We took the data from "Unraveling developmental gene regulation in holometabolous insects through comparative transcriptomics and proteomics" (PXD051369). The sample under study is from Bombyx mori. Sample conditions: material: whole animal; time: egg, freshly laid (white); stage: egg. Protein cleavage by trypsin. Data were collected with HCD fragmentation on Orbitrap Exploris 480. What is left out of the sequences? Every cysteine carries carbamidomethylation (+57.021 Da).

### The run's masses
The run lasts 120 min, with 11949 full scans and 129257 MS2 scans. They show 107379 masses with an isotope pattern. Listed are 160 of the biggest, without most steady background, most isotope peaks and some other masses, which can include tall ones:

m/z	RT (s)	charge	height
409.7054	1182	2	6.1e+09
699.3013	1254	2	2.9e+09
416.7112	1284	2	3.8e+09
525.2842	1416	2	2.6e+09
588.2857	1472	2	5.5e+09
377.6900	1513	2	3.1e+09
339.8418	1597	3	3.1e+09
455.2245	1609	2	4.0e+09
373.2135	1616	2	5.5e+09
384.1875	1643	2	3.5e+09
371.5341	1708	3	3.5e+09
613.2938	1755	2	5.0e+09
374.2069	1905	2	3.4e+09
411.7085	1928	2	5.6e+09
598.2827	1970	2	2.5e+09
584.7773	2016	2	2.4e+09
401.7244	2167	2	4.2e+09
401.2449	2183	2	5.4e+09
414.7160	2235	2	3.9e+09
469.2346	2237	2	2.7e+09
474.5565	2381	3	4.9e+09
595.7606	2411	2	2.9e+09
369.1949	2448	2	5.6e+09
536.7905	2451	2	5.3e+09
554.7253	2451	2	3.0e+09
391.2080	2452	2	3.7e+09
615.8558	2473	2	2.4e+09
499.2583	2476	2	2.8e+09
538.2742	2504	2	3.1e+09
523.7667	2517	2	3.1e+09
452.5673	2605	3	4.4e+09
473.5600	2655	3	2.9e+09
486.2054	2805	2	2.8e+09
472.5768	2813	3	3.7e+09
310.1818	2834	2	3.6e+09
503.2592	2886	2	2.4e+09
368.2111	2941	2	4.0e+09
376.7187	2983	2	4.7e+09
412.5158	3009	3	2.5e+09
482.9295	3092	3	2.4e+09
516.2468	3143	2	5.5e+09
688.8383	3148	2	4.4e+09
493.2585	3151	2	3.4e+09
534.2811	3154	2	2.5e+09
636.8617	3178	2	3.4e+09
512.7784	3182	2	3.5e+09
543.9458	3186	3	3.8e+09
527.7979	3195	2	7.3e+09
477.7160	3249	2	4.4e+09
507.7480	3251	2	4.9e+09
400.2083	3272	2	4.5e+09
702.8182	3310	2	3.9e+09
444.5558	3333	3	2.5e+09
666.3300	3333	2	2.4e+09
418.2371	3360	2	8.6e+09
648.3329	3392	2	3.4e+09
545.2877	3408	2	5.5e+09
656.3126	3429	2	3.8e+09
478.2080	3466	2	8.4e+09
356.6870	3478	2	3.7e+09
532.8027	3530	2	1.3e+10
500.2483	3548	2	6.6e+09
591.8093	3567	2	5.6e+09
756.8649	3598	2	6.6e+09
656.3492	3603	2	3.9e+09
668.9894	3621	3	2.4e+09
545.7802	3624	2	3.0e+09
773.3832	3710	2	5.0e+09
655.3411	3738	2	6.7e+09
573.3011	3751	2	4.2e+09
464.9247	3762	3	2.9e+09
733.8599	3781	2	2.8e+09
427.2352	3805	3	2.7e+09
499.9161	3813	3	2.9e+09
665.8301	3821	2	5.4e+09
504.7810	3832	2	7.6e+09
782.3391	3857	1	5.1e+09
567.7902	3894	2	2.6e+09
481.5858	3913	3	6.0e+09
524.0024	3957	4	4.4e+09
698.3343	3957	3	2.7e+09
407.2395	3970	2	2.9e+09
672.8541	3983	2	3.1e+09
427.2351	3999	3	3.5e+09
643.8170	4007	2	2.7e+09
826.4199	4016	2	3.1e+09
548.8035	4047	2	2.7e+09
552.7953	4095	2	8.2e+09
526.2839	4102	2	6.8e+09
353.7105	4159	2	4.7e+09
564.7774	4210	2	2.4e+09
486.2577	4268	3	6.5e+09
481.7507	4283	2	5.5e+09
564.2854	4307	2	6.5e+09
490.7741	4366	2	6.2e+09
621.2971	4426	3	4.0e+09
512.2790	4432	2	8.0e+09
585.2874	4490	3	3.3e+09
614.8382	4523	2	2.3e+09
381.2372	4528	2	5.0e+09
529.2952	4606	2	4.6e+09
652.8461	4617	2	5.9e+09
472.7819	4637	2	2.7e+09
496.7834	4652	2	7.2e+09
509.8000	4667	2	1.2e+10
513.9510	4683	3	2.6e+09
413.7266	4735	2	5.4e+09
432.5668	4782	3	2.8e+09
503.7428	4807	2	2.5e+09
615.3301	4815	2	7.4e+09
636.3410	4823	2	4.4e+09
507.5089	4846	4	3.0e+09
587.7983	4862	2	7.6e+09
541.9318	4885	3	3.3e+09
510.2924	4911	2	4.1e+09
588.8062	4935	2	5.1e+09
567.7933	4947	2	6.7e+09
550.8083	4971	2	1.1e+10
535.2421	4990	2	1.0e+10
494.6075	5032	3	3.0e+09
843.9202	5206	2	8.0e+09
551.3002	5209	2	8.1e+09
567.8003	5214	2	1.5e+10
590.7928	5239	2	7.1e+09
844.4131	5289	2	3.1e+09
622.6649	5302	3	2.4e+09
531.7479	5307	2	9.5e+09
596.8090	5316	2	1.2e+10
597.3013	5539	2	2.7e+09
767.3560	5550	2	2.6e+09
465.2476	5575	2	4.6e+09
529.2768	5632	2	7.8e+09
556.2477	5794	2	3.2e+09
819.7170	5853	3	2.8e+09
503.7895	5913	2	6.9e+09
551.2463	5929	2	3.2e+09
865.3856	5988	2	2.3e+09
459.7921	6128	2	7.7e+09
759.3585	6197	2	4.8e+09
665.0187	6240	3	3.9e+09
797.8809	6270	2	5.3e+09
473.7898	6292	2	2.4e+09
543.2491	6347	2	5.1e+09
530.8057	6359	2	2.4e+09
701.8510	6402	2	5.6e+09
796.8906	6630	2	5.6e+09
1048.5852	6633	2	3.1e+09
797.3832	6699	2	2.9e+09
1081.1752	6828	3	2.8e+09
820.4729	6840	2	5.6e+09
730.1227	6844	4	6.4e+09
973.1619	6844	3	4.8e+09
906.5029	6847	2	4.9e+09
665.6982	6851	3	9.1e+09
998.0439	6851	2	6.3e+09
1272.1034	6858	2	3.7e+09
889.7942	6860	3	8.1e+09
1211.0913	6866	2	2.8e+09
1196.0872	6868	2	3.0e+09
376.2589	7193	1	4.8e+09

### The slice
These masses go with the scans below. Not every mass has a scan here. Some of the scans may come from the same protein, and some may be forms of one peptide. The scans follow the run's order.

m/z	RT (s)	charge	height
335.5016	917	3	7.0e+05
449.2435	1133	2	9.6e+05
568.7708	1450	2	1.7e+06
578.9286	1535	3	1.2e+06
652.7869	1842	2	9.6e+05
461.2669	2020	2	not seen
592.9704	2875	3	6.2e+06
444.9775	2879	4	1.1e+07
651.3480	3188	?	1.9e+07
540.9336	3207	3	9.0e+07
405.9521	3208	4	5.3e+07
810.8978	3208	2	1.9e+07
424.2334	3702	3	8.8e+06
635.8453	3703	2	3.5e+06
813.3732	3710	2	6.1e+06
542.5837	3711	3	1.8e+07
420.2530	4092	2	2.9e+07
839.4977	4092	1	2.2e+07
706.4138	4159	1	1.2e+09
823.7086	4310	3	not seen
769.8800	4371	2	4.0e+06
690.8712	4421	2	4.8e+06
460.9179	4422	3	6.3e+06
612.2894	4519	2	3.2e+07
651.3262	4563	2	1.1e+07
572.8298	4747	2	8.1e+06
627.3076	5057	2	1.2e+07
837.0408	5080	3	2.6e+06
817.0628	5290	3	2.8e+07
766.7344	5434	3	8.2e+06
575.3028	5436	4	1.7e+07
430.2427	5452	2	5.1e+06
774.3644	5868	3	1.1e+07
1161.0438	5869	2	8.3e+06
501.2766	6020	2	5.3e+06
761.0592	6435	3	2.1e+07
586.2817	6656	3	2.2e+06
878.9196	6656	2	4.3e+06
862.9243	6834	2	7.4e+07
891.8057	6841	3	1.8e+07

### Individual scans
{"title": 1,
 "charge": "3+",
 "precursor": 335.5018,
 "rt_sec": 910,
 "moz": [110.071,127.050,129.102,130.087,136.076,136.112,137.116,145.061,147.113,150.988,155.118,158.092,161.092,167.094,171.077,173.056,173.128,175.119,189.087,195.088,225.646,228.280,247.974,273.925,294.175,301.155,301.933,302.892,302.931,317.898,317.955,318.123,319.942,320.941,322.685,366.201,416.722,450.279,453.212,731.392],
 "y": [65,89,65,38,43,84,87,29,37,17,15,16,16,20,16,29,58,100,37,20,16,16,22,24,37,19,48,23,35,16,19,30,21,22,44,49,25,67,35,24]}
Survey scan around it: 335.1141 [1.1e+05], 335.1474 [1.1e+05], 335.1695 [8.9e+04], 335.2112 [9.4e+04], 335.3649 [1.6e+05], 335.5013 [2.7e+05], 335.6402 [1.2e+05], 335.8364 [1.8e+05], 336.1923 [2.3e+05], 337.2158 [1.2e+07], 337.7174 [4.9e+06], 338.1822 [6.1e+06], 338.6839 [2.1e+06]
Peak annotations: 110.071: Imm-H, 145.061: a2, 158.092: y1-NH3, 173.056: b2, 175.119: y1, 225.646: y3^2, 294.175: y4^2, 322.685: y5^2, 366.201: y6^2, 416.722: y7^2, 450.279: y3, 731.392: y6
ID: GDTSGHFKR
Est. probability: 99%
From: Annexin (692381, Q9NL61)

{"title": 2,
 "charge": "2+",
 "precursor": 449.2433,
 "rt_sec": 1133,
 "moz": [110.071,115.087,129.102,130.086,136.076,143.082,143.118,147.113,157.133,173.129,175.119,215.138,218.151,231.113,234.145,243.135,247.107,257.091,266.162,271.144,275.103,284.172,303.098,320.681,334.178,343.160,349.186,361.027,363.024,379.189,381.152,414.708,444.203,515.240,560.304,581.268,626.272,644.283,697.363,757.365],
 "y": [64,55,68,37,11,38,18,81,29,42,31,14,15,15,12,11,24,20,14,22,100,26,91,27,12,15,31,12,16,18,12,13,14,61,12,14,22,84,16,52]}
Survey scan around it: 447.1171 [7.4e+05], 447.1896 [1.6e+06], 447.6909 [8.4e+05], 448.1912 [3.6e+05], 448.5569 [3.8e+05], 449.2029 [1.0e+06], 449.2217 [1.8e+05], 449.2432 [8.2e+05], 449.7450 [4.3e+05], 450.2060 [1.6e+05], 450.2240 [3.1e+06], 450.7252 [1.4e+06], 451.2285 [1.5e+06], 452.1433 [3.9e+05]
Peak annotations: 110.071: Imm-H, 129.102: y1-H2O, 130.086: y1-NH3, 147.113: y1, 173.129: a2, 218.151: y2, 343.160: internal QDV, 349.186: y6^2, 381.152: internal HQD, 560.304: y5, 581.268: b5, 697.363: y6
ID: SLHQDVAK
Est. probability: 99%
From: DNA/RNA non-specific endonuclease domain-containing protein (A0A8R1WHH6)

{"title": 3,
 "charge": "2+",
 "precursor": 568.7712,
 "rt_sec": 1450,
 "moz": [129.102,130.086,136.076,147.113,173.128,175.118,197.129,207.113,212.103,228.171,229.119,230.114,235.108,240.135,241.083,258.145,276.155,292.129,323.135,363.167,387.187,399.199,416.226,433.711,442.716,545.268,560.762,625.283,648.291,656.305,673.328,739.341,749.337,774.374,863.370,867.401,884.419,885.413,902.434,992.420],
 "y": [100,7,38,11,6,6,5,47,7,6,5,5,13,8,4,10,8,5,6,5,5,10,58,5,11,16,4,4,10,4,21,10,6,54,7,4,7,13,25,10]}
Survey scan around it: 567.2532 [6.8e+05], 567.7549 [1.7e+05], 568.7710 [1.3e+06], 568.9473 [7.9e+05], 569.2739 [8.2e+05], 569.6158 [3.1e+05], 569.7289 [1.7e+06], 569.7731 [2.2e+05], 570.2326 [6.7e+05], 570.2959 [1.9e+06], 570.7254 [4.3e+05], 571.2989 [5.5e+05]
Peak annotations: 136.076: Imm-Y, 175.118: y1, 207.113: a2, 212.103: internal QT-H2O, 230.114: internal QT, 235.108: b2, 292.129: internal YQ, 363.167: b3, 399.199: y4-NH3, 416.226: y4, 442.716: y8-H2O^2, 545.268: y5, 656.305: y6-NH3, 673.328: y6, 774.374: y7, 884.419: y8-H2O, 885.413: y8-NH3, 902.434: y8
ID: AYQTQEPGSR
Est. probability: 99%
From: DNA/RNA non-specific endonuclease domain-containing protein (A0A8R1WHH6)

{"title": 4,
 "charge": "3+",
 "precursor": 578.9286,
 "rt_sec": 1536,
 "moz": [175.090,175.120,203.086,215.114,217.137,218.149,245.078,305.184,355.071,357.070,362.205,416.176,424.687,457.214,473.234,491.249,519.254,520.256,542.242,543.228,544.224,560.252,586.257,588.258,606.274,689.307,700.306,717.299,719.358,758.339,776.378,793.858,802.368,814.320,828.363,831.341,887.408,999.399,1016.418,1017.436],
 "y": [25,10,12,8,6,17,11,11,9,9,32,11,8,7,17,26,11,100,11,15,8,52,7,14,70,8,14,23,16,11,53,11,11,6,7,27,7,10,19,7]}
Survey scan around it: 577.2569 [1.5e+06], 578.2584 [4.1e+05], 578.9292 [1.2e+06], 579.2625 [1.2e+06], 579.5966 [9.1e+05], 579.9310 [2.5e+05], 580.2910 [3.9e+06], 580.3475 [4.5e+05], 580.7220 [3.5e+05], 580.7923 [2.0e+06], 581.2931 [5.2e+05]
Peak annotations: 175.090: a2, 203.086: b2, 218.149: y2, 245.078: internal DE, 305.184: y3, 362.205: y4, 416.176: b7^2, 457.214: internal ANRD, 473.234: b4, 491.249: y5, 588.258: b5, 606.274: y6, 689.307: a6, 717.299: b6, 719.358: y7, 758.339: y14-NH3^2, 776.378: y8, 793.858: y15-NH3^2, 802.368: y15^2, 814.320: b7-NH3, 831.341: b7, 887.408: y9-NH3, 999.399: b9-NH3, 1016.418: b9
ID: MANRDENQGIDEGSAK
Est. probability: 99%
From: Annexin (692381, Q9NL61)

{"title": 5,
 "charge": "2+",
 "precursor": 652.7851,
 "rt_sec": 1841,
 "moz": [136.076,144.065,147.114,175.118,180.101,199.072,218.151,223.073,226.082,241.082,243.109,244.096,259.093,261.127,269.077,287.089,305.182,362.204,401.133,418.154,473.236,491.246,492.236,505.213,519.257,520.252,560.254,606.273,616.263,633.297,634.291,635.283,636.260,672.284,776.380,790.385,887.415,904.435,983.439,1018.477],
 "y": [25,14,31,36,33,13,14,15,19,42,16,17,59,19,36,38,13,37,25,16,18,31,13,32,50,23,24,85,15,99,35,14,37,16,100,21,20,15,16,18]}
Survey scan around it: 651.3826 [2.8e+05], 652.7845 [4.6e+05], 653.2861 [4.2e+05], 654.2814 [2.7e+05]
Compared with scan 4, this peptide measures about 430.21 Da lighter. Recurring here: scan 4's y2, y3, y4, y5, y6 and y8. Moved by the same mass: scan 4's b6 to 287.089 (b2 here), b7 to 401.133 (b3 here).
Peak annotations: 147.114: y1, 218.151: y2, 243.109: internal NQ, 259.093: a2, 269.077: b2-H2O, 287.089: b2, 305.182: y3, 362.204: y4, 401.133: b3, 473.236: y5-H2O, 491.246: y5, 606.273: y6, 776.380: y8, 887.415: y9-NH3, 904.435: y9, 1018.477: y10
ID: (ac)-DENQGIDEGSAK
Est. probability: 80%
From: Annexin (692381, Q9NL61), if the peptide is right

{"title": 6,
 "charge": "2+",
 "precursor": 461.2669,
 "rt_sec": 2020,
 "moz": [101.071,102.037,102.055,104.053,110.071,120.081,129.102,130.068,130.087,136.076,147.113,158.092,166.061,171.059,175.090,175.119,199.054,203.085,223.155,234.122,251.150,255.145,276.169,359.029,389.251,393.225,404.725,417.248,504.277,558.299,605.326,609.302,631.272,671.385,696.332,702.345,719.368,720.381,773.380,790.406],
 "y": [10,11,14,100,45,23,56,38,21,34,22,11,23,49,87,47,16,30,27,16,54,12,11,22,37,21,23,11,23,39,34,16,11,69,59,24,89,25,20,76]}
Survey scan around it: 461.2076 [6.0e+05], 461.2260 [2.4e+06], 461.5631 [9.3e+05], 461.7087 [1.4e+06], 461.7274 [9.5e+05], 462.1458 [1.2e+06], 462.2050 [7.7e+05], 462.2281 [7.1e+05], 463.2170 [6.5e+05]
Peak annotations: 110.071: Imm-H, 158.092: y1-NH3, 175.119: y1, 223.155: a2, 251.150: b2, 255.145: y2-NH3, 404.725: y7^2, 558.299: y5, 671.385: y6
ID: LHITNAPR
Est. probability: 99%
From: DNA/RNA non-specific endonuclease domain-containing protein (A0A8R1WHH6)
Looks chimeric with: MANTDLTR (2+), giving 203.085: b2, 276.169: y2, 389.251: y3, 504.277: y4, 605.326: y5, 719.368: y6, 790.406: y7

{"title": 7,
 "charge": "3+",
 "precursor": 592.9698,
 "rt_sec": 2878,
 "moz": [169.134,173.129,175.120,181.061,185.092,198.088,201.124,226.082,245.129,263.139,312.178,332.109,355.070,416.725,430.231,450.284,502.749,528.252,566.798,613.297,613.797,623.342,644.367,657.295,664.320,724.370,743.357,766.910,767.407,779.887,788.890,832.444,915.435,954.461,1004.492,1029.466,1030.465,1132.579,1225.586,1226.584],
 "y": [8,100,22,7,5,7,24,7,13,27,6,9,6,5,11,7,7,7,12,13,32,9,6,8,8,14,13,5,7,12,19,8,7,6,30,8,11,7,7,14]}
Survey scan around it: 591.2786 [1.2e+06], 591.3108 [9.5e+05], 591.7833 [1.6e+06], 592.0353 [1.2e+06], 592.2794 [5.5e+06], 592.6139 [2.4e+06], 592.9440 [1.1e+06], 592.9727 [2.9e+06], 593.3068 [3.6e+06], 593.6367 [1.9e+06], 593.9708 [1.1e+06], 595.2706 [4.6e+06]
Compared with scan 1, this peptide measures about 772.40 Da heavier. Shared peaks include scan 1's y1, y3 and y7^2.
Peak annotations: 173.129: a2, 175.120: y1, 201.124: b2, 332.109: internal ESD, 416.725: y7^2, 450.284: y3, 502.749: y9^2, 566.798: y10^2, 623.342: y11^2, 644.367: y5, 724.370: y13^2, 779.887: y14-H2O^2, 788.890: y14^2, 832.444: y7, 1004.492: y9, 1132.579: y10
ID: SLESDLKGDTSGHFKR
Est. probability: 99%
From: Annexin (692381, Q9NL61)

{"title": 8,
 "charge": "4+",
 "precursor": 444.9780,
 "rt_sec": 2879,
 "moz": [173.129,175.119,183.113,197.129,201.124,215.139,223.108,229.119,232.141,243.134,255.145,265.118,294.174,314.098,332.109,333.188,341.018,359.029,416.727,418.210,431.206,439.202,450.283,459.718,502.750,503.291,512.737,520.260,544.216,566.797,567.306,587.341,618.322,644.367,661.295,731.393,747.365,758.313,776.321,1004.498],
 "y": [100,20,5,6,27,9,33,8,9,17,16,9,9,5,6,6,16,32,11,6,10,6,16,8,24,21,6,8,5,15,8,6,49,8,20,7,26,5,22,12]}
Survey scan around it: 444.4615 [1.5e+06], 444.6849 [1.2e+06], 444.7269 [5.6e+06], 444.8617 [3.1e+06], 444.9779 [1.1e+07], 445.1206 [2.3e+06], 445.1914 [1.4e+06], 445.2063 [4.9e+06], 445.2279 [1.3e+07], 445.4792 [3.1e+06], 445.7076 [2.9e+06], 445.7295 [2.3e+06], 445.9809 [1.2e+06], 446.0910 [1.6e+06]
The same neutral mass as scan 7, at another charge and at about the same time. The peaks in common include scan 7's b2, y1, y3, y5, y7^2, y9, y9^2 and y10^2.
Peak annotations: 173.129: a2, 175.119: y1, 183.113: b2-H2O, 201.124: b2, 215.139: internal LE-CO, 229.119: internal DL, 243.134: internal LE, 294.174: y4^2, 314.098: internal ESD-H2O, 332.109: internal ESD, 416.727: y7^2, 450.283: y3, 502.750: y9^2, 566.797: y10^2, 587.341: y4, 644.367: y5, 731.393: y6, 1004.498: y9
ID: SLESDLKGDTSGHFKR
Est. probability: 99%
From: Annexin (692381, Q9NL61)

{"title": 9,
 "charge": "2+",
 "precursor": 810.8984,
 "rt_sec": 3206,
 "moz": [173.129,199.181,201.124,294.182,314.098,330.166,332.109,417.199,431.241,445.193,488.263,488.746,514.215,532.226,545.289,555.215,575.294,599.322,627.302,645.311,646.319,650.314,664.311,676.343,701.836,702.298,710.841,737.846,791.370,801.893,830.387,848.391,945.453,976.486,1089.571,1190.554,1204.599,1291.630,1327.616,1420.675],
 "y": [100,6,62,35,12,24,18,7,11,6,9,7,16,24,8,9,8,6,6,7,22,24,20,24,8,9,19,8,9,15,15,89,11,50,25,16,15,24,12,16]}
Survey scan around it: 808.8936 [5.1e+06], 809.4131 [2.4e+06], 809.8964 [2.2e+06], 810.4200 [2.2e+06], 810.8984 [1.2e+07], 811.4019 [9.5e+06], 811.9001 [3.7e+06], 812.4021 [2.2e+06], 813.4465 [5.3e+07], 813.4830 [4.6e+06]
Compared with scan 8, the neutral mass is about 156.10 Da lighter. The peaks in common include that scan's b2. Shifted by that mass: scan 8's y3 to 294.182 (y2 here), y4 to 431.241 (y3 here), y5 to 488.263 (y4 here), y6 to 575.294 (y5 here), y9 to 848.391 (y8 here).
Peak annotations: 173.129: a2, 201.124: b2, 294.182: y2, 314.098: internal ESD-H2O, 330.166: b3, 332.109: internal ESD, 417.199: b4, 431.241: y3, 445.193: internal LESD, 488.263: y4, 488.746: y9^2, 514.215: b5-H2O, 532.226: b5, 545.289: y10^2, 575.294: y5, 627.302: b6-H2O, 645.311: b6, 646.319: y12^2, 664.311: b13^2, 676.343: y6, 701.836: y13-H2O^2, 710.841: y13^2, 737.846: b14^2, 791.370: y7, 801.893: precursor-H2O^2, 830.387: y8-H2O, 848.391: y8, 945.453: b9, 976.486: y9, 1089.571: y10, 1190.554: b12, 1204.599: y11, 1291.630: y12, 1327.616: b13, 1420.675: y13
ID: SLESDLKGDTSGHFK
Est. probability: 99%
From: Annexin (692381, Q9NL61)

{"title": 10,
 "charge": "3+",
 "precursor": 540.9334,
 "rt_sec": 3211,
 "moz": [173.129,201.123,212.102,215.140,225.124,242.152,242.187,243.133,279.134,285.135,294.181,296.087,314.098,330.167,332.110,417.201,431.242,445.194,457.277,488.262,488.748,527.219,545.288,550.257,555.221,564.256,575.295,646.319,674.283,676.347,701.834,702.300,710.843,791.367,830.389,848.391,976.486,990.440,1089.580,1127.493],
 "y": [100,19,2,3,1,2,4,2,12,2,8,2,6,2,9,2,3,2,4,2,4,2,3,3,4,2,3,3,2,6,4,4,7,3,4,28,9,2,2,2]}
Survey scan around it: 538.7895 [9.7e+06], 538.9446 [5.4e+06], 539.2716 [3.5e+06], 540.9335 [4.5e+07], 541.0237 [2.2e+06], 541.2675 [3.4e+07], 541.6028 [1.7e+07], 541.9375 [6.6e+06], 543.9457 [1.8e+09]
Same neutral mass as scan 9, at another charge and at about the same time. Shared peaks include that scan's y7, y8, y9, y9^2, y10, y10^2, y12^2 and y13^2.
Peak annotations: 173.129: a2, 201.123: b2, 215.140: internal LE-CO, 225.124: internal LE-H2O, 242.187: internal LK, 243.133: internal LE, 285.135: internal HF, 294.181: y2, 314.098: internal ESD-H2O, 330.167: b3, 332.110: internal ESD, 417.201: b4, 431.242: y3, 445.194: internal LESD, 488.262: y4, 488.748: y9^2, 545.288: y10^2, 575.295: y5, 646.319: y12^2, 676.347: y6, 701.834: y13-H2O^2, 710.843: y13^2, 791.367: y7, 830.389: y8-H2O, 848.391: y8, 976.486: y9, 1089.580: y10
ID: SLESDLKGDTSGHFK
Est. probability: 99%
From: Annexin (692381, Q9NL61)

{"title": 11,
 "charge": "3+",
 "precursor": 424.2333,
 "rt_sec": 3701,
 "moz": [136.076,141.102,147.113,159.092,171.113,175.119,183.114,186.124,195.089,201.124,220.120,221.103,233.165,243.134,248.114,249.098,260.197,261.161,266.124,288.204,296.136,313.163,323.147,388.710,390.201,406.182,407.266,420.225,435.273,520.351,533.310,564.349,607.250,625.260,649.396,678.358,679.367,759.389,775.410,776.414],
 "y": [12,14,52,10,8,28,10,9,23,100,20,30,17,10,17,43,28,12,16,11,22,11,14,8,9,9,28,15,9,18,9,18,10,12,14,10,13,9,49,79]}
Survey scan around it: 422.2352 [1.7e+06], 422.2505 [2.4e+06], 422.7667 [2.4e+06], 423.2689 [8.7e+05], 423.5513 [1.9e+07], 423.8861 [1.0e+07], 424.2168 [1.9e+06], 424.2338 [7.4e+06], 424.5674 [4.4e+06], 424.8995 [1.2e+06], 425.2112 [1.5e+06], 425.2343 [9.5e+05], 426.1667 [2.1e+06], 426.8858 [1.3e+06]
Peak annotations: 147.113: y1, 260.197: y2, 296.136: b3, 323.147: internal GHQ, 390.201: internal EIF, 406.182: b4-H2O, 407.266: y3, 520.351: y4, 649.396: y5
ID: TGHQPTEIFLK
Est. probability: 99%
From: DNA/RNA non-specific endonuclease domain-containing protein (A0A8R1WHH6)

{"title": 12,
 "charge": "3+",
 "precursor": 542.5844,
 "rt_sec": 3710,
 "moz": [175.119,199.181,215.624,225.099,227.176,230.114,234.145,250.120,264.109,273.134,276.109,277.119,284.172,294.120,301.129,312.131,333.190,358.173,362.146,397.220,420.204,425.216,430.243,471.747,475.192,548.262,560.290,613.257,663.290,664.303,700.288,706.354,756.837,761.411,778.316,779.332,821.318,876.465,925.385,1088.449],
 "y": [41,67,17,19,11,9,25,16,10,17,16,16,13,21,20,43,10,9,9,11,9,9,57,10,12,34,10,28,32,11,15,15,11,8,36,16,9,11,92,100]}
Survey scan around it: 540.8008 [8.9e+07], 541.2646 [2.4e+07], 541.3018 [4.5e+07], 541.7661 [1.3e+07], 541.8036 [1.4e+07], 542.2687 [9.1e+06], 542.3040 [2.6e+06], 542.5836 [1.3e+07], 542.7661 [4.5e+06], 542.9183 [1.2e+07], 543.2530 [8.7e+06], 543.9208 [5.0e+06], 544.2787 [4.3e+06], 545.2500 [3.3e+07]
Peak annotations: 175.119: y1, 199.181: a2, 225.099: internal SH, 227.176: b2, 273.134: internal HY-CO, 294.120: internal SSH-H2O, 301.129: internal HY, 312.131: internal SSH, 420.204: y3, 425.216: internal LSSH, 475.192: internal SSHY, 548.262: y4, 613.257: y9^2, 663.290: y5, 700.288: y11^2, 756.837: y12^2, 778.316: y6, 925.385: y7, 1088.449: y8
ID: ILSSHYFDDQNMR
Est. probability: 99%
From: DNA/RNA non-specific endonuclease domain-containing protein (A0A8R1WHH6)

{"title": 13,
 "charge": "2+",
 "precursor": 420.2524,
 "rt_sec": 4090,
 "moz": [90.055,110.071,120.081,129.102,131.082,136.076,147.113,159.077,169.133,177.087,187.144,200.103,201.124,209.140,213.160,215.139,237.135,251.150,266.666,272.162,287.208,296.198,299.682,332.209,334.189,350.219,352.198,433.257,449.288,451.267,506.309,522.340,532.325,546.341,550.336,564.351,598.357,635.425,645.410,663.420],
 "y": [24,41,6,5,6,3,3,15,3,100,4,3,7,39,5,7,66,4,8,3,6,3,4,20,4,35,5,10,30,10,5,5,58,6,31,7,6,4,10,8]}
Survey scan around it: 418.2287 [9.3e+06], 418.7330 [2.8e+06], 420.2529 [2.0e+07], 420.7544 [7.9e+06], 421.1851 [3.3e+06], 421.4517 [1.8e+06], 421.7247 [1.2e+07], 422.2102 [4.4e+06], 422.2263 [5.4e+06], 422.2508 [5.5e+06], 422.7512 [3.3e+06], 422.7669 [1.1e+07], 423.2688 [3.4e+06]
Peak annotations: 90.055: y1, 110.071: Imm-H, 159.077: y2-H2O, 177.087: y2, 187.144: internal TL-CO, 201.124: internal VT, 209.140: a2, 213.160: internal VL, 215.139: internal TL, 237.135: b2, 266.666: b5-H2O^2, 272.162: y3-H2O, 350.219: b3, 449.288: b4, 522.340: a5, 532.325: b5-H2O, 550.336: b5, 635.425: a6, 645.410: b6-H2O, 663.420: b6
ID: HVLVTLSA
Est. probability: 99%
From: a variant or close relative of Annexin (692381, Q9NL61)

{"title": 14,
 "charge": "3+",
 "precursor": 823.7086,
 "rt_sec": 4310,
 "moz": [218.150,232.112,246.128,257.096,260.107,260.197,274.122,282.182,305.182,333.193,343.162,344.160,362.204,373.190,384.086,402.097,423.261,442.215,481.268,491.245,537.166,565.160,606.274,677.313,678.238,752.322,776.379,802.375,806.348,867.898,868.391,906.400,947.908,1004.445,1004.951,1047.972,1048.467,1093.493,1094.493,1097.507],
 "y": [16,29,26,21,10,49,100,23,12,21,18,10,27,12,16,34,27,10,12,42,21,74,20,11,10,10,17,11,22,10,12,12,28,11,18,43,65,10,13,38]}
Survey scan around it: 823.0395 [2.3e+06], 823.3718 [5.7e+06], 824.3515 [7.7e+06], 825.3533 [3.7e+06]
Peak annotations: 218.150: y2, 232.112: internal CV-CO, 246.128: y5^2, 260.107: internal CV, 274.122: b2, 305.182: y3, 362.204: y4, 373.190: b3, 442.215: b4-H2O, 491.245: y5, 606.274: y6, 776.379: y8, 802.375: y15^2, 867.898: y16^2, 947.908: y17^2, 1004.445: y18^2, 1004.951: y18^2 13C, 1047.972: y19^2, 1048.467: y19^2 13C, 1097.507: y20^2
ID: LCVSLCMANRDENQGIDEGSAK selected as M+2
Est. probability: 99%
From: Annexin (692381, Q9NL61)

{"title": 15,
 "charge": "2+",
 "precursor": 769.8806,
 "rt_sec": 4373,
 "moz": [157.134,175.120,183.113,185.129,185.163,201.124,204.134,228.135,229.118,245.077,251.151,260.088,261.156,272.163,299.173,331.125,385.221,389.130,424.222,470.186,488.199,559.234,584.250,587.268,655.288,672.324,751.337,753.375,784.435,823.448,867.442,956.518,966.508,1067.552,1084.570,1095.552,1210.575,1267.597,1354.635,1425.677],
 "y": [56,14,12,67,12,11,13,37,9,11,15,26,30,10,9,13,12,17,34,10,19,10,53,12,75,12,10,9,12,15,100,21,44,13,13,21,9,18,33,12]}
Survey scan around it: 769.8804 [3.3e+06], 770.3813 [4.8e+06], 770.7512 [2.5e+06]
Peak annotations: 157.134: a2, 185.129: b2, 201.124: internal EV-CO, 204.134: y2, 229.118: internal EV, 245.077: internal DE, 260.088: internal SGD, 261.156: y3, 272.163: b3, 331.125: internal ASGD, 389.130: internal SGDE, 424.222: y4, 584.250: y5, 655.288: y6, 672.324: b7, 753.375: b8-H2O, 867.442: y8, 966.508: y9, 1095.552: y10, 1210.575: y11, 1267.597: y12, 1354.635: y13, 1425.677: y14
ID: IASGDEVVLACYGGK
Est. probability: 99%
From: DNA/RNA non-specific endonuclease domain-containing protein (A0A8R1WHH6)

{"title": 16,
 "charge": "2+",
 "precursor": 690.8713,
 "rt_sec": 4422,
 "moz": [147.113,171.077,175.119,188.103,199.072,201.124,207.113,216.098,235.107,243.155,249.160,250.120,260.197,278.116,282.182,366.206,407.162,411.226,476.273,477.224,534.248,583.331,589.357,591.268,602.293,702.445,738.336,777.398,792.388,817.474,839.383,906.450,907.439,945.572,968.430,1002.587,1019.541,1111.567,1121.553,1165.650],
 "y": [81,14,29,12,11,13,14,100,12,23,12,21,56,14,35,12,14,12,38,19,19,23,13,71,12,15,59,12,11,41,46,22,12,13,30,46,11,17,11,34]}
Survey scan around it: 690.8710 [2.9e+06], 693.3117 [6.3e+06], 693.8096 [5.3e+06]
Peak annotations: 147.113: y1, 188.103: a2, 199.072: b2-NH3, 201.124: internal IS, 216.098: b2, 250.120: internal NY-CO, 260.197: y2, 278.116: internal NY, 476.273: y4, 583.331: y10^2, 589.357: y5, 702.445: y6, 792.388: b7, 817.474: y7, 945.572: y8, 1002.587: y9, 1121.553: b10, 1165.650: y10
ID: TNYGKDLISELK
Est. probability: 99%
From: Annexin (692381, Q9NL61)

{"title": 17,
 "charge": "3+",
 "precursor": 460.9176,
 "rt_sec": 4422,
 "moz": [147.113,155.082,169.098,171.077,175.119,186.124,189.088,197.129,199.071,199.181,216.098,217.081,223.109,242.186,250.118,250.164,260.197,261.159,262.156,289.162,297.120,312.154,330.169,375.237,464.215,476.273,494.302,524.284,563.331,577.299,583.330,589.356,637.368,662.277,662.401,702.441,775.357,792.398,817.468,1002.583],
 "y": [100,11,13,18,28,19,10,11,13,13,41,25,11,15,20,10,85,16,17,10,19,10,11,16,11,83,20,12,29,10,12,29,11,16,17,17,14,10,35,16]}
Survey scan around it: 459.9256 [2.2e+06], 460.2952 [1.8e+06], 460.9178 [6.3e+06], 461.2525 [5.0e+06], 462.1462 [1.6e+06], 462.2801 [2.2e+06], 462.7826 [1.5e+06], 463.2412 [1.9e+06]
Same neutral mass as scan 16, in a different charge state and at about the same time. Shared peaks include scan 16's y1, y2, y4, y5, y6, y7, y9 and y10^2.
Peak annotations: 147.113: y1, 186.124: internal GK, 189.088: internal SE-CO, 199.071: b2-NH3, 216.098: b2, 217.081: internal SE, 242.186: y2-H2O, 260.197: y2, 312.154: internal ISE-H2O, 330.169: internal ISE, 464.215: internal YGKD, 476.273: y4, 583.330: y10^2, 589.356: y5, 662.277: b6-NH3, 702.441: y6, 775.357: b7-NH3, 792.398: b7, 817.468: y7, 1002.583: y9
ID: TNYGKDLISELK
Est. probability: 99%
From: Annexin (692381, Q9NL61)

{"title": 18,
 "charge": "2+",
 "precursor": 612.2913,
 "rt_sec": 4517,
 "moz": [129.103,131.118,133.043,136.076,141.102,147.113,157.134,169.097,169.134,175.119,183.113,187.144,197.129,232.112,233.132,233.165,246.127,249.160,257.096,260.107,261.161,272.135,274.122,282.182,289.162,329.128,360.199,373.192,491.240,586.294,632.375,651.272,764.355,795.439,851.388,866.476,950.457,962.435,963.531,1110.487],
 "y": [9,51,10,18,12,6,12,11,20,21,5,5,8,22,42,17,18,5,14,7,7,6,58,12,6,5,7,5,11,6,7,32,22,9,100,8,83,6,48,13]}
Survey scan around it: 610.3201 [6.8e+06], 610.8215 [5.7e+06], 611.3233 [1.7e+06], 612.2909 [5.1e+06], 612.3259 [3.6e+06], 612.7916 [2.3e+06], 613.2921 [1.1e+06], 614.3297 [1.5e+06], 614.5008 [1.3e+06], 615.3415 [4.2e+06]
Peak annotations: 133.043: Imm-C(cam), 175.119: y1, 232.112: internal CV-CO, 246.127: a2, 260.107: internal CV, 272.135: y2-NH3, 274.122: b2, 289.162: y2, 360.199: y3, 373.192: b3, 491.240: y4, 651.272: y5, 764.355: y6, 851.388: y7, 950.457: y8, 1110.487: y9
ID: LCVSLCMANR
Est. probability: 99%
From: Annexin (692381, Q9NL61)

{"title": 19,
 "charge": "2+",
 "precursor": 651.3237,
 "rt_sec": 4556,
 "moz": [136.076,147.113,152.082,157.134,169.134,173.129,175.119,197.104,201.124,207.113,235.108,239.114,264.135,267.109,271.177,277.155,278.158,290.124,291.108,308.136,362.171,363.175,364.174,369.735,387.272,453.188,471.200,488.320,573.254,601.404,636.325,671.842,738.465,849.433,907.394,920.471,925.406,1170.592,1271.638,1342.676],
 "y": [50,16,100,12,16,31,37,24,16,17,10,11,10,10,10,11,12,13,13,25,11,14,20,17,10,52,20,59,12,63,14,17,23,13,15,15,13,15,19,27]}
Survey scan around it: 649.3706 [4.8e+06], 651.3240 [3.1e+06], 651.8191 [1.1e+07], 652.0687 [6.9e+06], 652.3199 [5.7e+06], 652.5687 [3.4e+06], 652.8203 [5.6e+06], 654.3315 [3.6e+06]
Peak annotations: 147.113: y1, 201.124: y2-NH3, 207.113: a2, 235.108: b2, 849.433: y8, 920.471: y9
ID: FSFADQSLTSAK
Est. probability: 90%
From: DNA/RNA non-specific endonuclease domain-containing protein (A0A8R1WHH6)

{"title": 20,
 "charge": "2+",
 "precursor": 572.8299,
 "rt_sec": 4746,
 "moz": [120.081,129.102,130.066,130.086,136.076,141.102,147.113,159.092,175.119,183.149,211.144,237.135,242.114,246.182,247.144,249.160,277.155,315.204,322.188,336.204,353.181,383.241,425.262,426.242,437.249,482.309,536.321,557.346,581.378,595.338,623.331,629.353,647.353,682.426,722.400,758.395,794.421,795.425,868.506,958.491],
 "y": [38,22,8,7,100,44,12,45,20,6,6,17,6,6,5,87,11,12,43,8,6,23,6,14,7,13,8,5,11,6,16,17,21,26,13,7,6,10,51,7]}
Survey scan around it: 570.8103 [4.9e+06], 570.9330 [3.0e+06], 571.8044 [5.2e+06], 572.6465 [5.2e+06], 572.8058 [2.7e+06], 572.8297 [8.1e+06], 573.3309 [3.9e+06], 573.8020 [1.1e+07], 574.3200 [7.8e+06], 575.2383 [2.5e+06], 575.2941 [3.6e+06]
Peak annotations: 129.102: y1-H2O, 130.086: y1-NH3, 136.076: Imm-Y, 147.113: y1, 159.092: Imm-W, 237.135: internal VH, 246.182: y2, 249.160: a2, 277.155: b2, 336.204: internal VVH, 383.241: y3, 426.242: y7-NH3^2, 437.249: internal TVVH, 482.309: y4, 581.378: y5, 682.426: y6, 868.506: y7
ID: YIWTVVHVK
Est. probability: 99%
From: DNA/RNA non-specific endonuclease domain-containing protein (A0A8R1WHH6)
Looks chimeric with: KPLFAVSNTEGFLHR (3+), giving 175.119: y1, 425.262: y3, 557.346: b5, 629.353: y5, 758.395: y6

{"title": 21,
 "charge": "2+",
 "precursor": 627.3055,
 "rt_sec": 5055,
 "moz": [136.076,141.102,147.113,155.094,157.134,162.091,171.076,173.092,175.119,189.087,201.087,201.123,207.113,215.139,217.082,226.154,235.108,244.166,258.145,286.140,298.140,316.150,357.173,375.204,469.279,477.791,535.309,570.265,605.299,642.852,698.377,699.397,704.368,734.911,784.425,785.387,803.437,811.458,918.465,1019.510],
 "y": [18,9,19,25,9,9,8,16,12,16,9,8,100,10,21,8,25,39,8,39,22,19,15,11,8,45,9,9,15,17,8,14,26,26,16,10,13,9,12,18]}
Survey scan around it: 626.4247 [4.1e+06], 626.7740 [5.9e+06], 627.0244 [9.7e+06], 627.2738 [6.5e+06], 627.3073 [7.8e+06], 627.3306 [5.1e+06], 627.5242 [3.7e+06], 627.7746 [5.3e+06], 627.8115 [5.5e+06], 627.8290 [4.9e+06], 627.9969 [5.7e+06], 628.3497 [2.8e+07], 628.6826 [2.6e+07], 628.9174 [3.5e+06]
Peak annotations: 147.113: y1, 207.113: a2, 226.154: y2-H2O, 235.108: b2, 244.166: y2, 298.140: internal TDV-H2O, 316.150: internal TDV, 375.204: y3, 605.299: y5, 704.368: y6, 803.437: y7, 918.465: y8, 1019.510: y9
ID: SFTDVVTEMPK
Est. probability: 99%
From: DNA/RNA non-specific endonuclease domain-containing protein (A0A8R1WHH6)

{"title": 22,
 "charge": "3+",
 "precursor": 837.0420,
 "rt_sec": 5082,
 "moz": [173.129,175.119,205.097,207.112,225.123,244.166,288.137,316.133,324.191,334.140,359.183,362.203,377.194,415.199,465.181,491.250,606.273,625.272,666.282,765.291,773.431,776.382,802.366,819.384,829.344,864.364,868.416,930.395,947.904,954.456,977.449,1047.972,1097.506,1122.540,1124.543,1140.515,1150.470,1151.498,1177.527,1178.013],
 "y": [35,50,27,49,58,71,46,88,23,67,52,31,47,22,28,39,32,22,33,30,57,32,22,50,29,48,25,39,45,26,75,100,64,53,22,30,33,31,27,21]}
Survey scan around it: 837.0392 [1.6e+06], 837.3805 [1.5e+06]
Peak annotations: 288.137: a2, 316.133: b2, 362.203: y4, 415.199: b3, 491.250: y5, 606.273: y6, 776.382: y8, 802.366: y15^2, 947.904: y17^2, 1047.972: y19^2, 1097.506: y20^2, 1177.527: y21^2
ID: (ac)-LCVSLCMANRDENQGIDEGSAK
Est. probability: 35%
From: Annexin (692381, Q9NL61), if the peptide is right

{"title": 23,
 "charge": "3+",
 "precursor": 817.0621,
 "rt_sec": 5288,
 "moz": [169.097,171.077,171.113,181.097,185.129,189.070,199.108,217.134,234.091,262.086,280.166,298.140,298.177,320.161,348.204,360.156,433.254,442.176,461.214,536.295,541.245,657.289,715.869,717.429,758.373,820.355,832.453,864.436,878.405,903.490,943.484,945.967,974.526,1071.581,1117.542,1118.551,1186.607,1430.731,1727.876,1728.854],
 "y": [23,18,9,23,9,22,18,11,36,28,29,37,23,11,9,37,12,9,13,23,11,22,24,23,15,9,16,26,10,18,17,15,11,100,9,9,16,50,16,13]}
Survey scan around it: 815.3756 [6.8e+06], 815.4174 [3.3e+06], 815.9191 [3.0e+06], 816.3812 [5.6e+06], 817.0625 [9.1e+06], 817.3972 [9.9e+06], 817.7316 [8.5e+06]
Peak annotations: 169.097: internal PA, 171.113: internal TP-CO, 181.097: internal TP-H2O, 199.108: internal TP, 234.091: a2, 262.086: b2, 280.166: internal PTV-H2O, 298.140: internal PAE, 298.177: internal PTV, 360.156: internal PFD, 442.176: b4-H2O, 536.295: y10^2, 541.245: b5-H2O, 657.289: internal PAEPFD, 715.869: y13^2, 717.429: y6, 832.453: y7, 864.436: y16^2, 903.490: y8, 945.967: y17^2, 974.526: y9, 1071.581: y10, 1186.607: y11, 1430.731: y13, 1727.876: y16
ID: CTPTVYPAEPFDPAADAETLRK
Est. probability: 90%
From: Annexin (692381, Q9NL61)

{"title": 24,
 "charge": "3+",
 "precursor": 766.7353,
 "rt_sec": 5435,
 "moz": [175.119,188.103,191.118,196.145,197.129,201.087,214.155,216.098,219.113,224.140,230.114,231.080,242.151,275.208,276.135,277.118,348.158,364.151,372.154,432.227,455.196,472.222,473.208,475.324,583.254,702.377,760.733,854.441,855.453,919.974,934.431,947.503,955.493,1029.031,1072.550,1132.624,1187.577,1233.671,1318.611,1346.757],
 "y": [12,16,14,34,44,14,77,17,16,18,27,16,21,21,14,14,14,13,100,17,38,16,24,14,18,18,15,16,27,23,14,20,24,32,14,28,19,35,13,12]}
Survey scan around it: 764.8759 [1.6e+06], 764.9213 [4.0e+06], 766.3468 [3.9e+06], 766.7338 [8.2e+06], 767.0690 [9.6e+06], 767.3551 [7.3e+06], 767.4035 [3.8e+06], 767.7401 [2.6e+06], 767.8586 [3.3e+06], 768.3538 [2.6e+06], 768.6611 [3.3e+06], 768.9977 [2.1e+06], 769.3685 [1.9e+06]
Peak annotations: 191.118: internal FA-CO, 201.087: internal AE, 214.155: a2, 219.113: internal FA, 224.140: b2-H2O, 242.151: b2, 275.208: y2, 348.158: internal FAE, 364.151: internal AEY, 475.324: y4, 760.733: precursor-H2O^3, 855.453: y15^2, 919.974: y16^2, 934.431: b8-H2O, 947.503: y8, 955.493: y17^2, 1029.031: y18^2, 1132.624: y10, 1233.671: y11, 1346.757: y12
ID: QIFAEYEALTGKDIEDSIKK
Est. probability: 99%
From: Annexin (692381, Q9NL61)

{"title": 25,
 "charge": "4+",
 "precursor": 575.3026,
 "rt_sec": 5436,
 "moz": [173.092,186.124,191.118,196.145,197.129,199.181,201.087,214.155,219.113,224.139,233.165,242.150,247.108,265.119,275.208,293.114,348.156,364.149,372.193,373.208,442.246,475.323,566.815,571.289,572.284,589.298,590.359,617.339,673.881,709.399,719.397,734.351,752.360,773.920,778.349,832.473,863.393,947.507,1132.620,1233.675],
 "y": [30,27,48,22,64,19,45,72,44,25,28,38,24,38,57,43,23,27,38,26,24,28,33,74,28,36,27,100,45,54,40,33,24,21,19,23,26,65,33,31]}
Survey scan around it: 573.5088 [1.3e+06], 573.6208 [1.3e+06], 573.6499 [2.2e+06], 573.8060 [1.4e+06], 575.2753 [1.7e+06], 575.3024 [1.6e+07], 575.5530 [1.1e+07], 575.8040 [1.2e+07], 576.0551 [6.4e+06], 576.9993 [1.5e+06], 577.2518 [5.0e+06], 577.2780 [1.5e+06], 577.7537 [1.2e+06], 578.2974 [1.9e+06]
Same neutral mass as scan 24, in a different charge state and at about the same time. Shared peaks include scan 24's b2, y2, y4, y8, y10 and y11.
Peak annotations: 173.092: internal AE-CO, 186.124: internal GK, 191.118: internal FA-CO, 201.087: internal AE, 214.155: a2, 219.113: internal FA, 224.139: b2-H2O, 242.150: b2, 265.119: internal EY-CO, 275.208: y2, 293.114: internal EY, 348.156: internal FAE, 364.149: internal AEY, 372.193: b3-NH3, 442.246: b4-H2O, 475.323: y4, 566.815: y10^2, 571.289: b5-H2O, 589.298: b5, 590.359: y5, 617.339: y11^2, 673.881: y12^2, 709.399: y13^2, 719.397: y6, 734.351: b6-H2O, 752.360: b6, 773.920: y14^2, 832.473: y7, 863.393: b7-H2O, 947.507: y8, 1132.620: y10, 1233.675: y11
ID: QIFAEYEALTGKDIEDSIKK
Est. probability: 99%
From: Annexin (692381, Q9NL61)

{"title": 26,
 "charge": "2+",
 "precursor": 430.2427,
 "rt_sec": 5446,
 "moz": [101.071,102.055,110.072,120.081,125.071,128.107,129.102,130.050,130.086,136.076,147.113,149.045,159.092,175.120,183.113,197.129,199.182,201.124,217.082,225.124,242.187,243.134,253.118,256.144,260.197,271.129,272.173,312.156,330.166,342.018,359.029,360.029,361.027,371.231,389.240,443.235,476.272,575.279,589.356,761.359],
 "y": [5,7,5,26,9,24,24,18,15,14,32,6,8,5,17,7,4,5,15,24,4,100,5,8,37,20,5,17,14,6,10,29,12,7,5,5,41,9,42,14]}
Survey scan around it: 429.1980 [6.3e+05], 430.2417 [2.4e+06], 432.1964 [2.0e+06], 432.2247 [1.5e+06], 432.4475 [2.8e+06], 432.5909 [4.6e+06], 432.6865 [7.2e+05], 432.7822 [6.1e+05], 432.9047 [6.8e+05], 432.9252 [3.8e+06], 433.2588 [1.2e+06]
Against scan 16, this peptide measures about 521.26 Da lighter. Shared peaks include scan 16's y1, y2, y4 and y5. Moved by the same mass: scan 16's b7 to 271.129 (b2 here).
Peak annotations: 102.055: Imm-E, 129.102: y1-H2O, 130.050: a1, 130.086: y1-NH3, 147.113: y1, 183.113: internal IS-H2O, 201.124: internal IS, 217.082: internal SE, 242.187: y2-H2O, 243.134: a2, 253.118: b2-H2O, 260.197: y2, 271.129: b2, 312.156: internal ISE-H2O, 330.166: internal ISE, 371.231: y3-H2O, 389.240: y3, 476.272: y4, 589.356: y5
ID: (ac)-DLISELK
Est. probability: 85%
From: Annexin (692381, Q9NL61)

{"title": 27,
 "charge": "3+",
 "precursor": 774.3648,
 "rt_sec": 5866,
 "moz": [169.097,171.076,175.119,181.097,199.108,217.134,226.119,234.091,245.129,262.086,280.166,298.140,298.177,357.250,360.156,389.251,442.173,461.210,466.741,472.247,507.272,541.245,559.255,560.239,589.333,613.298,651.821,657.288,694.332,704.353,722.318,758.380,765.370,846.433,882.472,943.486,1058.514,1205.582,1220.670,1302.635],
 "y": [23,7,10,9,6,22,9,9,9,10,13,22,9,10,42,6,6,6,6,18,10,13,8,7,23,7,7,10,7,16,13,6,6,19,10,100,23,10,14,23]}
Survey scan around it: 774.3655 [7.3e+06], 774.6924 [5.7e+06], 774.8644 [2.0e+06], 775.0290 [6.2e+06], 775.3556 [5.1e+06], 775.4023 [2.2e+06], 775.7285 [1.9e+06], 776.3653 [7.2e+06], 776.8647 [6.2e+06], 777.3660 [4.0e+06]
Compared with scan 23, the neutral mass is about 128.09 Da lighter. The peaks in common include scan 23's b2. Moved by the same mass, divided by the ion's charge: scan 23's y6 to 589.333 (y5 here), y7 to 704.353 (y6 here), y9 to 846.433 (y8 here), y10 to 943.486 (y9 here), y10^2 to 472.247 (y9^2 here).
Peak annotations: 169.097: internal PA, 175.119: y1, 181.097: internal TP-H2O, 199.108: internal TP, 217.134: internal PF-CO, 234.091: a2, 245.129: internal PF, 262.086: b2, 280.166: internal PTV-H2O, 298.140: internal PAE, 298.177: internal PTV, 360.156: internal PFD, 389.251: y3, 442.173: b4-H2O, 472.247: y9^2, 541.245: b5-H2O, 559.255: b5, 589.333: y5, 651.821: y12^2, 657.288: internal PAEPFD, 704.353: y6, 722.318: b6, 846.433: y8, 943.486: y9, 1058.514: y10, 1205.582: y11, 1302.635: y12
ID: CTPTVYPAEPFDPAADAETLR
Est. probability: 99%
From: Annexin (692381, Q9NL61)

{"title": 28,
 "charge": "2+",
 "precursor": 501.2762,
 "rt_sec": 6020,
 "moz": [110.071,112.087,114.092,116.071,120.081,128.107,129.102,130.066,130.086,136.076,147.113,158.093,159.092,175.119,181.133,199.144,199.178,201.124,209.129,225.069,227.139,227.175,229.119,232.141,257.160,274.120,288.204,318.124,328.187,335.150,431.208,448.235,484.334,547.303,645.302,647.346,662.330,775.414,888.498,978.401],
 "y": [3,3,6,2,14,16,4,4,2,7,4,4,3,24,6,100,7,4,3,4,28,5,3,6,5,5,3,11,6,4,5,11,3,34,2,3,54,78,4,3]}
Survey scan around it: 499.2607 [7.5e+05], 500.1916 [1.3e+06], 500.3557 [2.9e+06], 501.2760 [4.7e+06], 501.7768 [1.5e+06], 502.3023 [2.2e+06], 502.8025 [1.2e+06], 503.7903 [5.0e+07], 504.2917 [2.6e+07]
Peak annotations: 112.087: Imm-R-NH3, 158.093: y1-NH3, 175.119: y1, 199.144: a2, 201.124: internal ID-CO, 209.129: b2-H2O, 227.139: b2, 227.175: internal II, 229.119: internal ID, 274.120: internal LC, 318.124: y2-NH3, 328.187: internal IDV, 335.150: y2, 431.208: y3-NH3, 448.235: y3, 547.303: y4, 645.302: y5-NH3, 662.330: y5, 775.414: y6, 888.498: y7
ID: (ac)-AIIDVLCR
Est. probability: 85%
From: Annexin (692381, Q9NL61)

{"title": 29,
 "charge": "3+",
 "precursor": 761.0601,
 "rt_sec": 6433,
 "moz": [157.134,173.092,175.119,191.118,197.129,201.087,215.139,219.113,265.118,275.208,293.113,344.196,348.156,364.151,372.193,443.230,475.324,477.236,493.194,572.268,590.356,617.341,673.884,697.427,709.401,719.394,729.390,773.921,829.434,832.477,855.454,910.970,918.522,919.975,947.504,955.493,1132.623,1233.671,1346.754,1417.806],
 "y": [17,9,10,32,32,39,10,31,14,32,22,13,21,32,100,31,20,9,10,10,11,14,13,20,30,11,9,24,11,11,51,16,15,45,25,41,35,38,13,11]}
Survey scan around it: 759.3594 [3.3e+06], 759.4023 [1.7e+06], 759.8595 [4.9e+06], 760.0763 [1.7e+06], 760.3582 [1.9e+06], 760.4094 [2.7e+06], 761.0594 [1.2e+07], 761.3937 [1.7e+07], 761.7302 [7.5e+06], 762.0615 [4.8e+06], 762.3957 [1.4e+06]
Compared with scan 25, the neutral mass is about 17.02 Da lighter. The peaks in common include scan 25's y7, y8, y10, y11, y11^2, y12^2, y13^2 and y14^2. Shifted by that mass: scan 25's b5 to 572.268.
Peak annotations: 173.092: internal AE-CO, 191.118: internal FA-CO, 197.129: a2, 201.087: internal AE, 215.139: internal LT, 219.113: internal FA, 265.118: internal EY-CO, 275.208: y2, 293.113: internal EY, 344.196: a3, 348.156: internal FAE, 364.151: internal AEY, 372.193: b3, 443.230: b4, 475.324: y4, 477.236: internal YEAL, 493.194: internal AEYE, 572.268: b5, 590.356: y5, 617.341: y11^2, 673.884: y12^2, 709.401: y13^2, 719.394: y6, 773.921: y14^2, 832.477: y7, 855.454: y15^2, 910.970: y16-H2O^2, 919.975: y16^2, 947.504: y8, 955.493: y17^2, 1132.623: y10, 1233.671: y11, 1346.754: y12
ID: (pyro)-QIFAEYEALTGKDIEDSIKK
Est. probability: 99%
From: Annexin (692381, Q9NL61)

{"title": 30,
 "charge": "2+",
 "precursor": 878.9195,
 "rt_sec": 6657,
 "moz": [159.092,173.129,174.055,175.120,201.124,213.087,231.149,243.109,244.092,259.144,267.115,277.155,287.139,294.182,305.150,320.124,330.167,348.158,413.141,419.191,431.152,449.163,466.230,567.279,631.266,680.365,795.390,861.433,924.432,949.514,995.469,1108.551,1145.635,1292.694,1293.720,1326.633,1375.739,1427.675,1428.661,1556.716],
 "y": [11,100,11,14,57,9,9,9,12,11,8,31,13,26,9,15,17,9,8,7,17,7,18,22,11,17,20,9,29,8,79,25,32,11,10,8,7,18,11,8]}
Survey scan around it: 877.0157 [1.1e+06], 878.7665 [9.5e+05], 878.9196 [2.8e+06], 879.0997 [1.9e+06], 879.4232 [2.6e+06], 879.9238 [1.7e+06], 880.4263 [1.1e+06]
Peak annotations: 159.092: Imm-W, 173.129: a2, 201.124: b2, 277.155: y2-NH3, 294.182: y2, 320.124: internal TW(diox), 330.167: b3, 466.230: y4, 567.279: y5, 680.365: y6, 795.390: y7, 924.432: y8, 995.469: y9, 1108.551: y10, 1326.633: y11, 1427.675: y12, 1556.716: y13
ID: SLETW(diox)IAEDLTGDFK
Est. probability: 90%
From: a variant or close relative of Annexin (692381, Q9NL61)

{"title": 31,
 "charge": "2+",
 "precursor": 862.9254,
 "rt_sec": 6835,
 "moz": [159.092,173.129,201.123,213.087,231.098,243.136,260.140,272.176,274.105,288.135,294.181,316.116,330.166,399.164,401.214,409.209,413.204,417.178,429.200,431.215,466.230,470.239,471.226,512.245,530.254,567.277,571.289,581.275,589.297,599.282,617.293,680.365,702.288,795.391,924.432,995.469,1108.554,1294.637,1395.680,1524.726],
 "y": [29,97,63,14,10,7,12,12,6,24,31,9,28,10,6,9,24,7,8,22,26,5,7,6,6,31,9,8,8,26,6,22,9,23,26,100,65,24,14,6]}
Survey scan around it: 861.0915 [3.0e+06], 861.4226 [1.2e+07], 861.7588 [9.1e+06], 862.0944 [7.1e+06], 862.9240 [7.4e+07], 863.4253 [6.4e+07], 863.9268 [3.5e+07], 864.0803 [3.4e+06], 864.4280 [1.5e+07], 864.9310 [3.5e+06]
Against scan 30, this peptide measures about 31.99 Da lighter. Shared peaks include that scan's y2, y4, y5, y6, y7, y8, y9 and y10. Shifted by that mass: scan 30's y11 to 1294.637, y12 to 1395.680, y13 to 1524.726.
Peak annotations: 159.092: Imm-W, 173.129: a2, 201.123: b2, 213.087: internal ET-H2O, 231.098: internal ET, 243.136: internal LE, 260.140: internal TW-CO, 274.105: internal TGD, 288.135: internal TW, 294.181: y2, 316.116: internal AED, 330.166: b3, 399.164: internal ETW-H2O, 409.209: y3, 413.204: b4-H2O, 417.178: internal ETW, 429.200: internal IAED, 431.215: b4, 466.230: y4, 567.277: y5, 589.297: a5, 599.282: b5-H2O, 617.293: b5, 680.365: y6, 795.391: y7, 924.432: y8, 995.469: y9, 1108.554: y10, 1294.637: y11, 1395.680: y12, 1524.726: y13
ID: SLETWIAEDLTGDFK
Est. probability: 99%
From: a variant or close relative of Annexin (692381, Q9NL61)

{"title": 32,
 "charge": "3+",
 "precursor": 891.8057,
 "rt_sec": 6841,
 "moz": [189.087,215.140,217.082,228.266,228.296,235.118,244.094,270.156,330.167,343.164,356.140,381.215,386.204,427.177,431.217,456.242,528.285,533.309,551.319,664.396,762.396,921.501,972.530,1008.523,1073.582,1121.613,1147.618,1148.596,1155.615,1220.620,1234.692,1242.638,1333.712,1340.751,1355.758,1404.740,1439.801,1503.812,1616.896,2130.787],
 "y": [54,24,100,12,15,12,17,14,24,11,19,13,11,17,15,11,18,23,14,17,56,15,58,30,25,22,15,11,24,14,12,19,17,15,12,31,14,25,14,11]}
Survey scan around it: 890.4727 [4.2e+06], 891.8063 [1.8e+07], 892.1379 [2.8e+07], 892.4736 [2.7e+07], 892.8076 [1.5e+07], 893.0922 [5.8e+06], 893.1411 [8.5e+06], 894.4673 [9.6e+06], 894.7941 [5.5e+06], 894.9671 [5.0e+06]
Peak annotations: 189.087: a2, 215.140: internal LT, 217.082: b2, 235.118: internal PH, 244.094: internal EN, 330.167: b3, 343.164: internal ENV, 381.215: y3, 386.204: internal LTGN, 431.217: b4, 528.285: y4, 762.396: y6, 972.530: y8, 1073.582: y9, 1220.620: y10, 1333.712: y11, 1404.740: y12, 1439.801: y13-CH4SO, 1503.812: y13, 1616.896: y14
ID: SELTGNLENVIVALM(ox)TPLPHFYAK
Est. probability: 99%
From: Annexin (692381, Q9NL61)

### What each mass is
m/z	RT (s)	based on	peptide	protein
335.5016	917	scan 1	GDTSGHFKR	Annexin (Q9NL61)
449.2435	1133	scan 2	SLHQDVAK	DNA/RNA non-specific endonuclease domain-containing protein (A0A8R1WHH6)
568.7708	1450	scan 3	AYQTQEPGSR	DNA/RNA non-specific endonuclease domain-containing protein (A0A8R1WHH6)
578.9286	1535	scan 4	MANRDENQGIDEGSAK	Annexin (Q9NL61)
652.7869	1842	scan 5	(ac)-DENQGIDEGSAK (uncertain)	Annexin (Q9NL61), if the peptide is right
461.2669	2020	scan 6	LHITNAPR	DNA/RNA non-specific endonuclease domain-containing protein (A0A8R1WHH6)
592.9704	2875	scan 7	SLESDLKGDTSGHFKR	Annexin (Q9NL61)
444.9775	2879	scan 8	SLESDLKGDTSGHFKR	Annexin (Q9NL61)
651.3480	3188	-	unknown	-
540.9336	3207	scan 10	SLESDLKGDTSGHFK	Annexin (Q9NL61)
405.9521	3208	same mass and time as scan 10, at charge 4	SLESDLKGDTSGHFK	Annexin (Q9NL61)
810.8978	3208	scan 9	SLESDLKGDTSGHFK	Annexin (Q9NL61)
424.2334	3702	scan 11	TGHQPTEIFLK	DNA/RNA non-specific endonuclease domain-containing protein (A0A8R1WHH6)
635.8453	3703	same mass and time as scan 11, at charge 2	TGHQPTEIFLK	DNA/RNA non-specific endonuclease domain-containing protein (A0A8R1WHH6)
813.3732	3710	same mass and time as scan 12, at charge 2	ILSSHYFDDQNMR	DNA/RNA non-specific endonuclease domain-containing protein (A0A8R1WHH6)
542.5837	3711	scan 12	ILSSHYFDDQNMR	DNA/RNA non-specific endonuclease domain-containing protein (A0A8R1WHH6)
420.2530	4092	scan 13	HVLVTLSA	a variant or close relative of Annexin (Q9NL61)
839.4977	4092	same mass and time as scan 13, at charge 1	HVLVTLSA	a variant or close relative of Annexin (Q9NL61)
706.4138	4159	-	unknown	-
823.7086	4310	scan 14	LCVSLCMANRDENQGIDEGSAK selected as M+2	Annexin (Q9NL61)
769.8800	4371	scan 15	IASGDEVVLACYGGK	DNA/RNA non-specific endonuclease domain-containing protein (A0A8R1WHH6)
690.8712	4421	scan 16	TNYGKDLISELK	Annexin (Q9NL61)
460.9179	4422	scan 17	TNYGKDLISELK	Annexin (Q9NL61)
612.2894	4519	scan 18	LCVSLCMANR	Annexin (Q9NL61)
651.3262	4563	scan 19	FSFADQSLTSAK	DNA/RNA non-specific endonuclease domain-containing protein (A0A8R1WHH6)
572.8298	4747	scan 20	YIWTVVHVK	DNA/RNA non-specific endonuclease domain-containing protein (A0A8R1WHH6)
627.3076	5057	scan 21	SFTDVVTEMPK	DNA/RNA non-specific endonuclease domain-containing protein (A0A8R1WHH6)
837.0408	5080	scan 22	(ac)-LCVSLCMANRDENQGIDEGSAK (only a guess)	Annexin (Q9NL61), if the peptide is right
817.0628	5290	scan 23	CTPTVYPAEPFDPAADAETLRK	Annexin (Q9NL61)
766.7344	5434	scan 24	QIFAEYEALTGKDIEDSIKK	Annexin (Q9NL61)
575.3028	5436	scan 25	QIFAEYEALTGKDIEDSIKK	Annexin (Q9NL61)
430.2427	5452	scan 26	(ac)-DLISELK	Annexin (Q9NL61)
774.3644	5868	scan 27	CTPTVYPAEPFDPAADAETLR	Annexin (Q9NL61)
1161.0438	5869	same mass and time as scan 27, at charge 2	CTPTVYPAEPFDPAADAETLR	Annexin (Q9NL61)
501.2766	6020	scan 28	(ac)-AIIDVLCR	Annexin (Q9NL61)
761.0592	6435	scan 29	(pyro)-QIFAEYEALTGKDIEDSIKK	Annexin (Q9NL61)
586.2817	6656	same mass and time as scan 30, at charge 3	SLETW(diox)IAEDLTGDFK	a variant or close relative of Annexin (Q9NL61)
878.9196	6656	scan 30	SLETW(diox)IAEDLTGDFK	a variant or close relative of Annexin (Q9NL61)
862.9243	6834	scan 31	SLETWIAEDLTGDFK	a variant or close relative of Annexin (Q9NL61)
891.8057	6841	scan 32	SELTGNLENVIVALM(ox)TPLPHFYAK	Annexin (Q9NL61)

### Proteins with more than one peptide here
- Scans 1, 4, 7, 8, 9, 10, 13, 14, 16, 17, 18, 23, 24, 25, 26, 27, 28, 29, 30, 31 and 32: 15 peptides of Annexin (692381, Q9NL61) or of its close relatives. Scans 5 and 22 may belong here too.
- Scans 2, 3, 6, 11, 12, 15, 19, 20 and 21: 9 peptides of DNA/RNA non-specific endonuclease domain-containing protein (A0A8R1WHH6). These scans cover residues 52-66, 124-133, 153-160, 216-240, 262-269, 294-304, 314-322 and 383-393 of its 413 residues.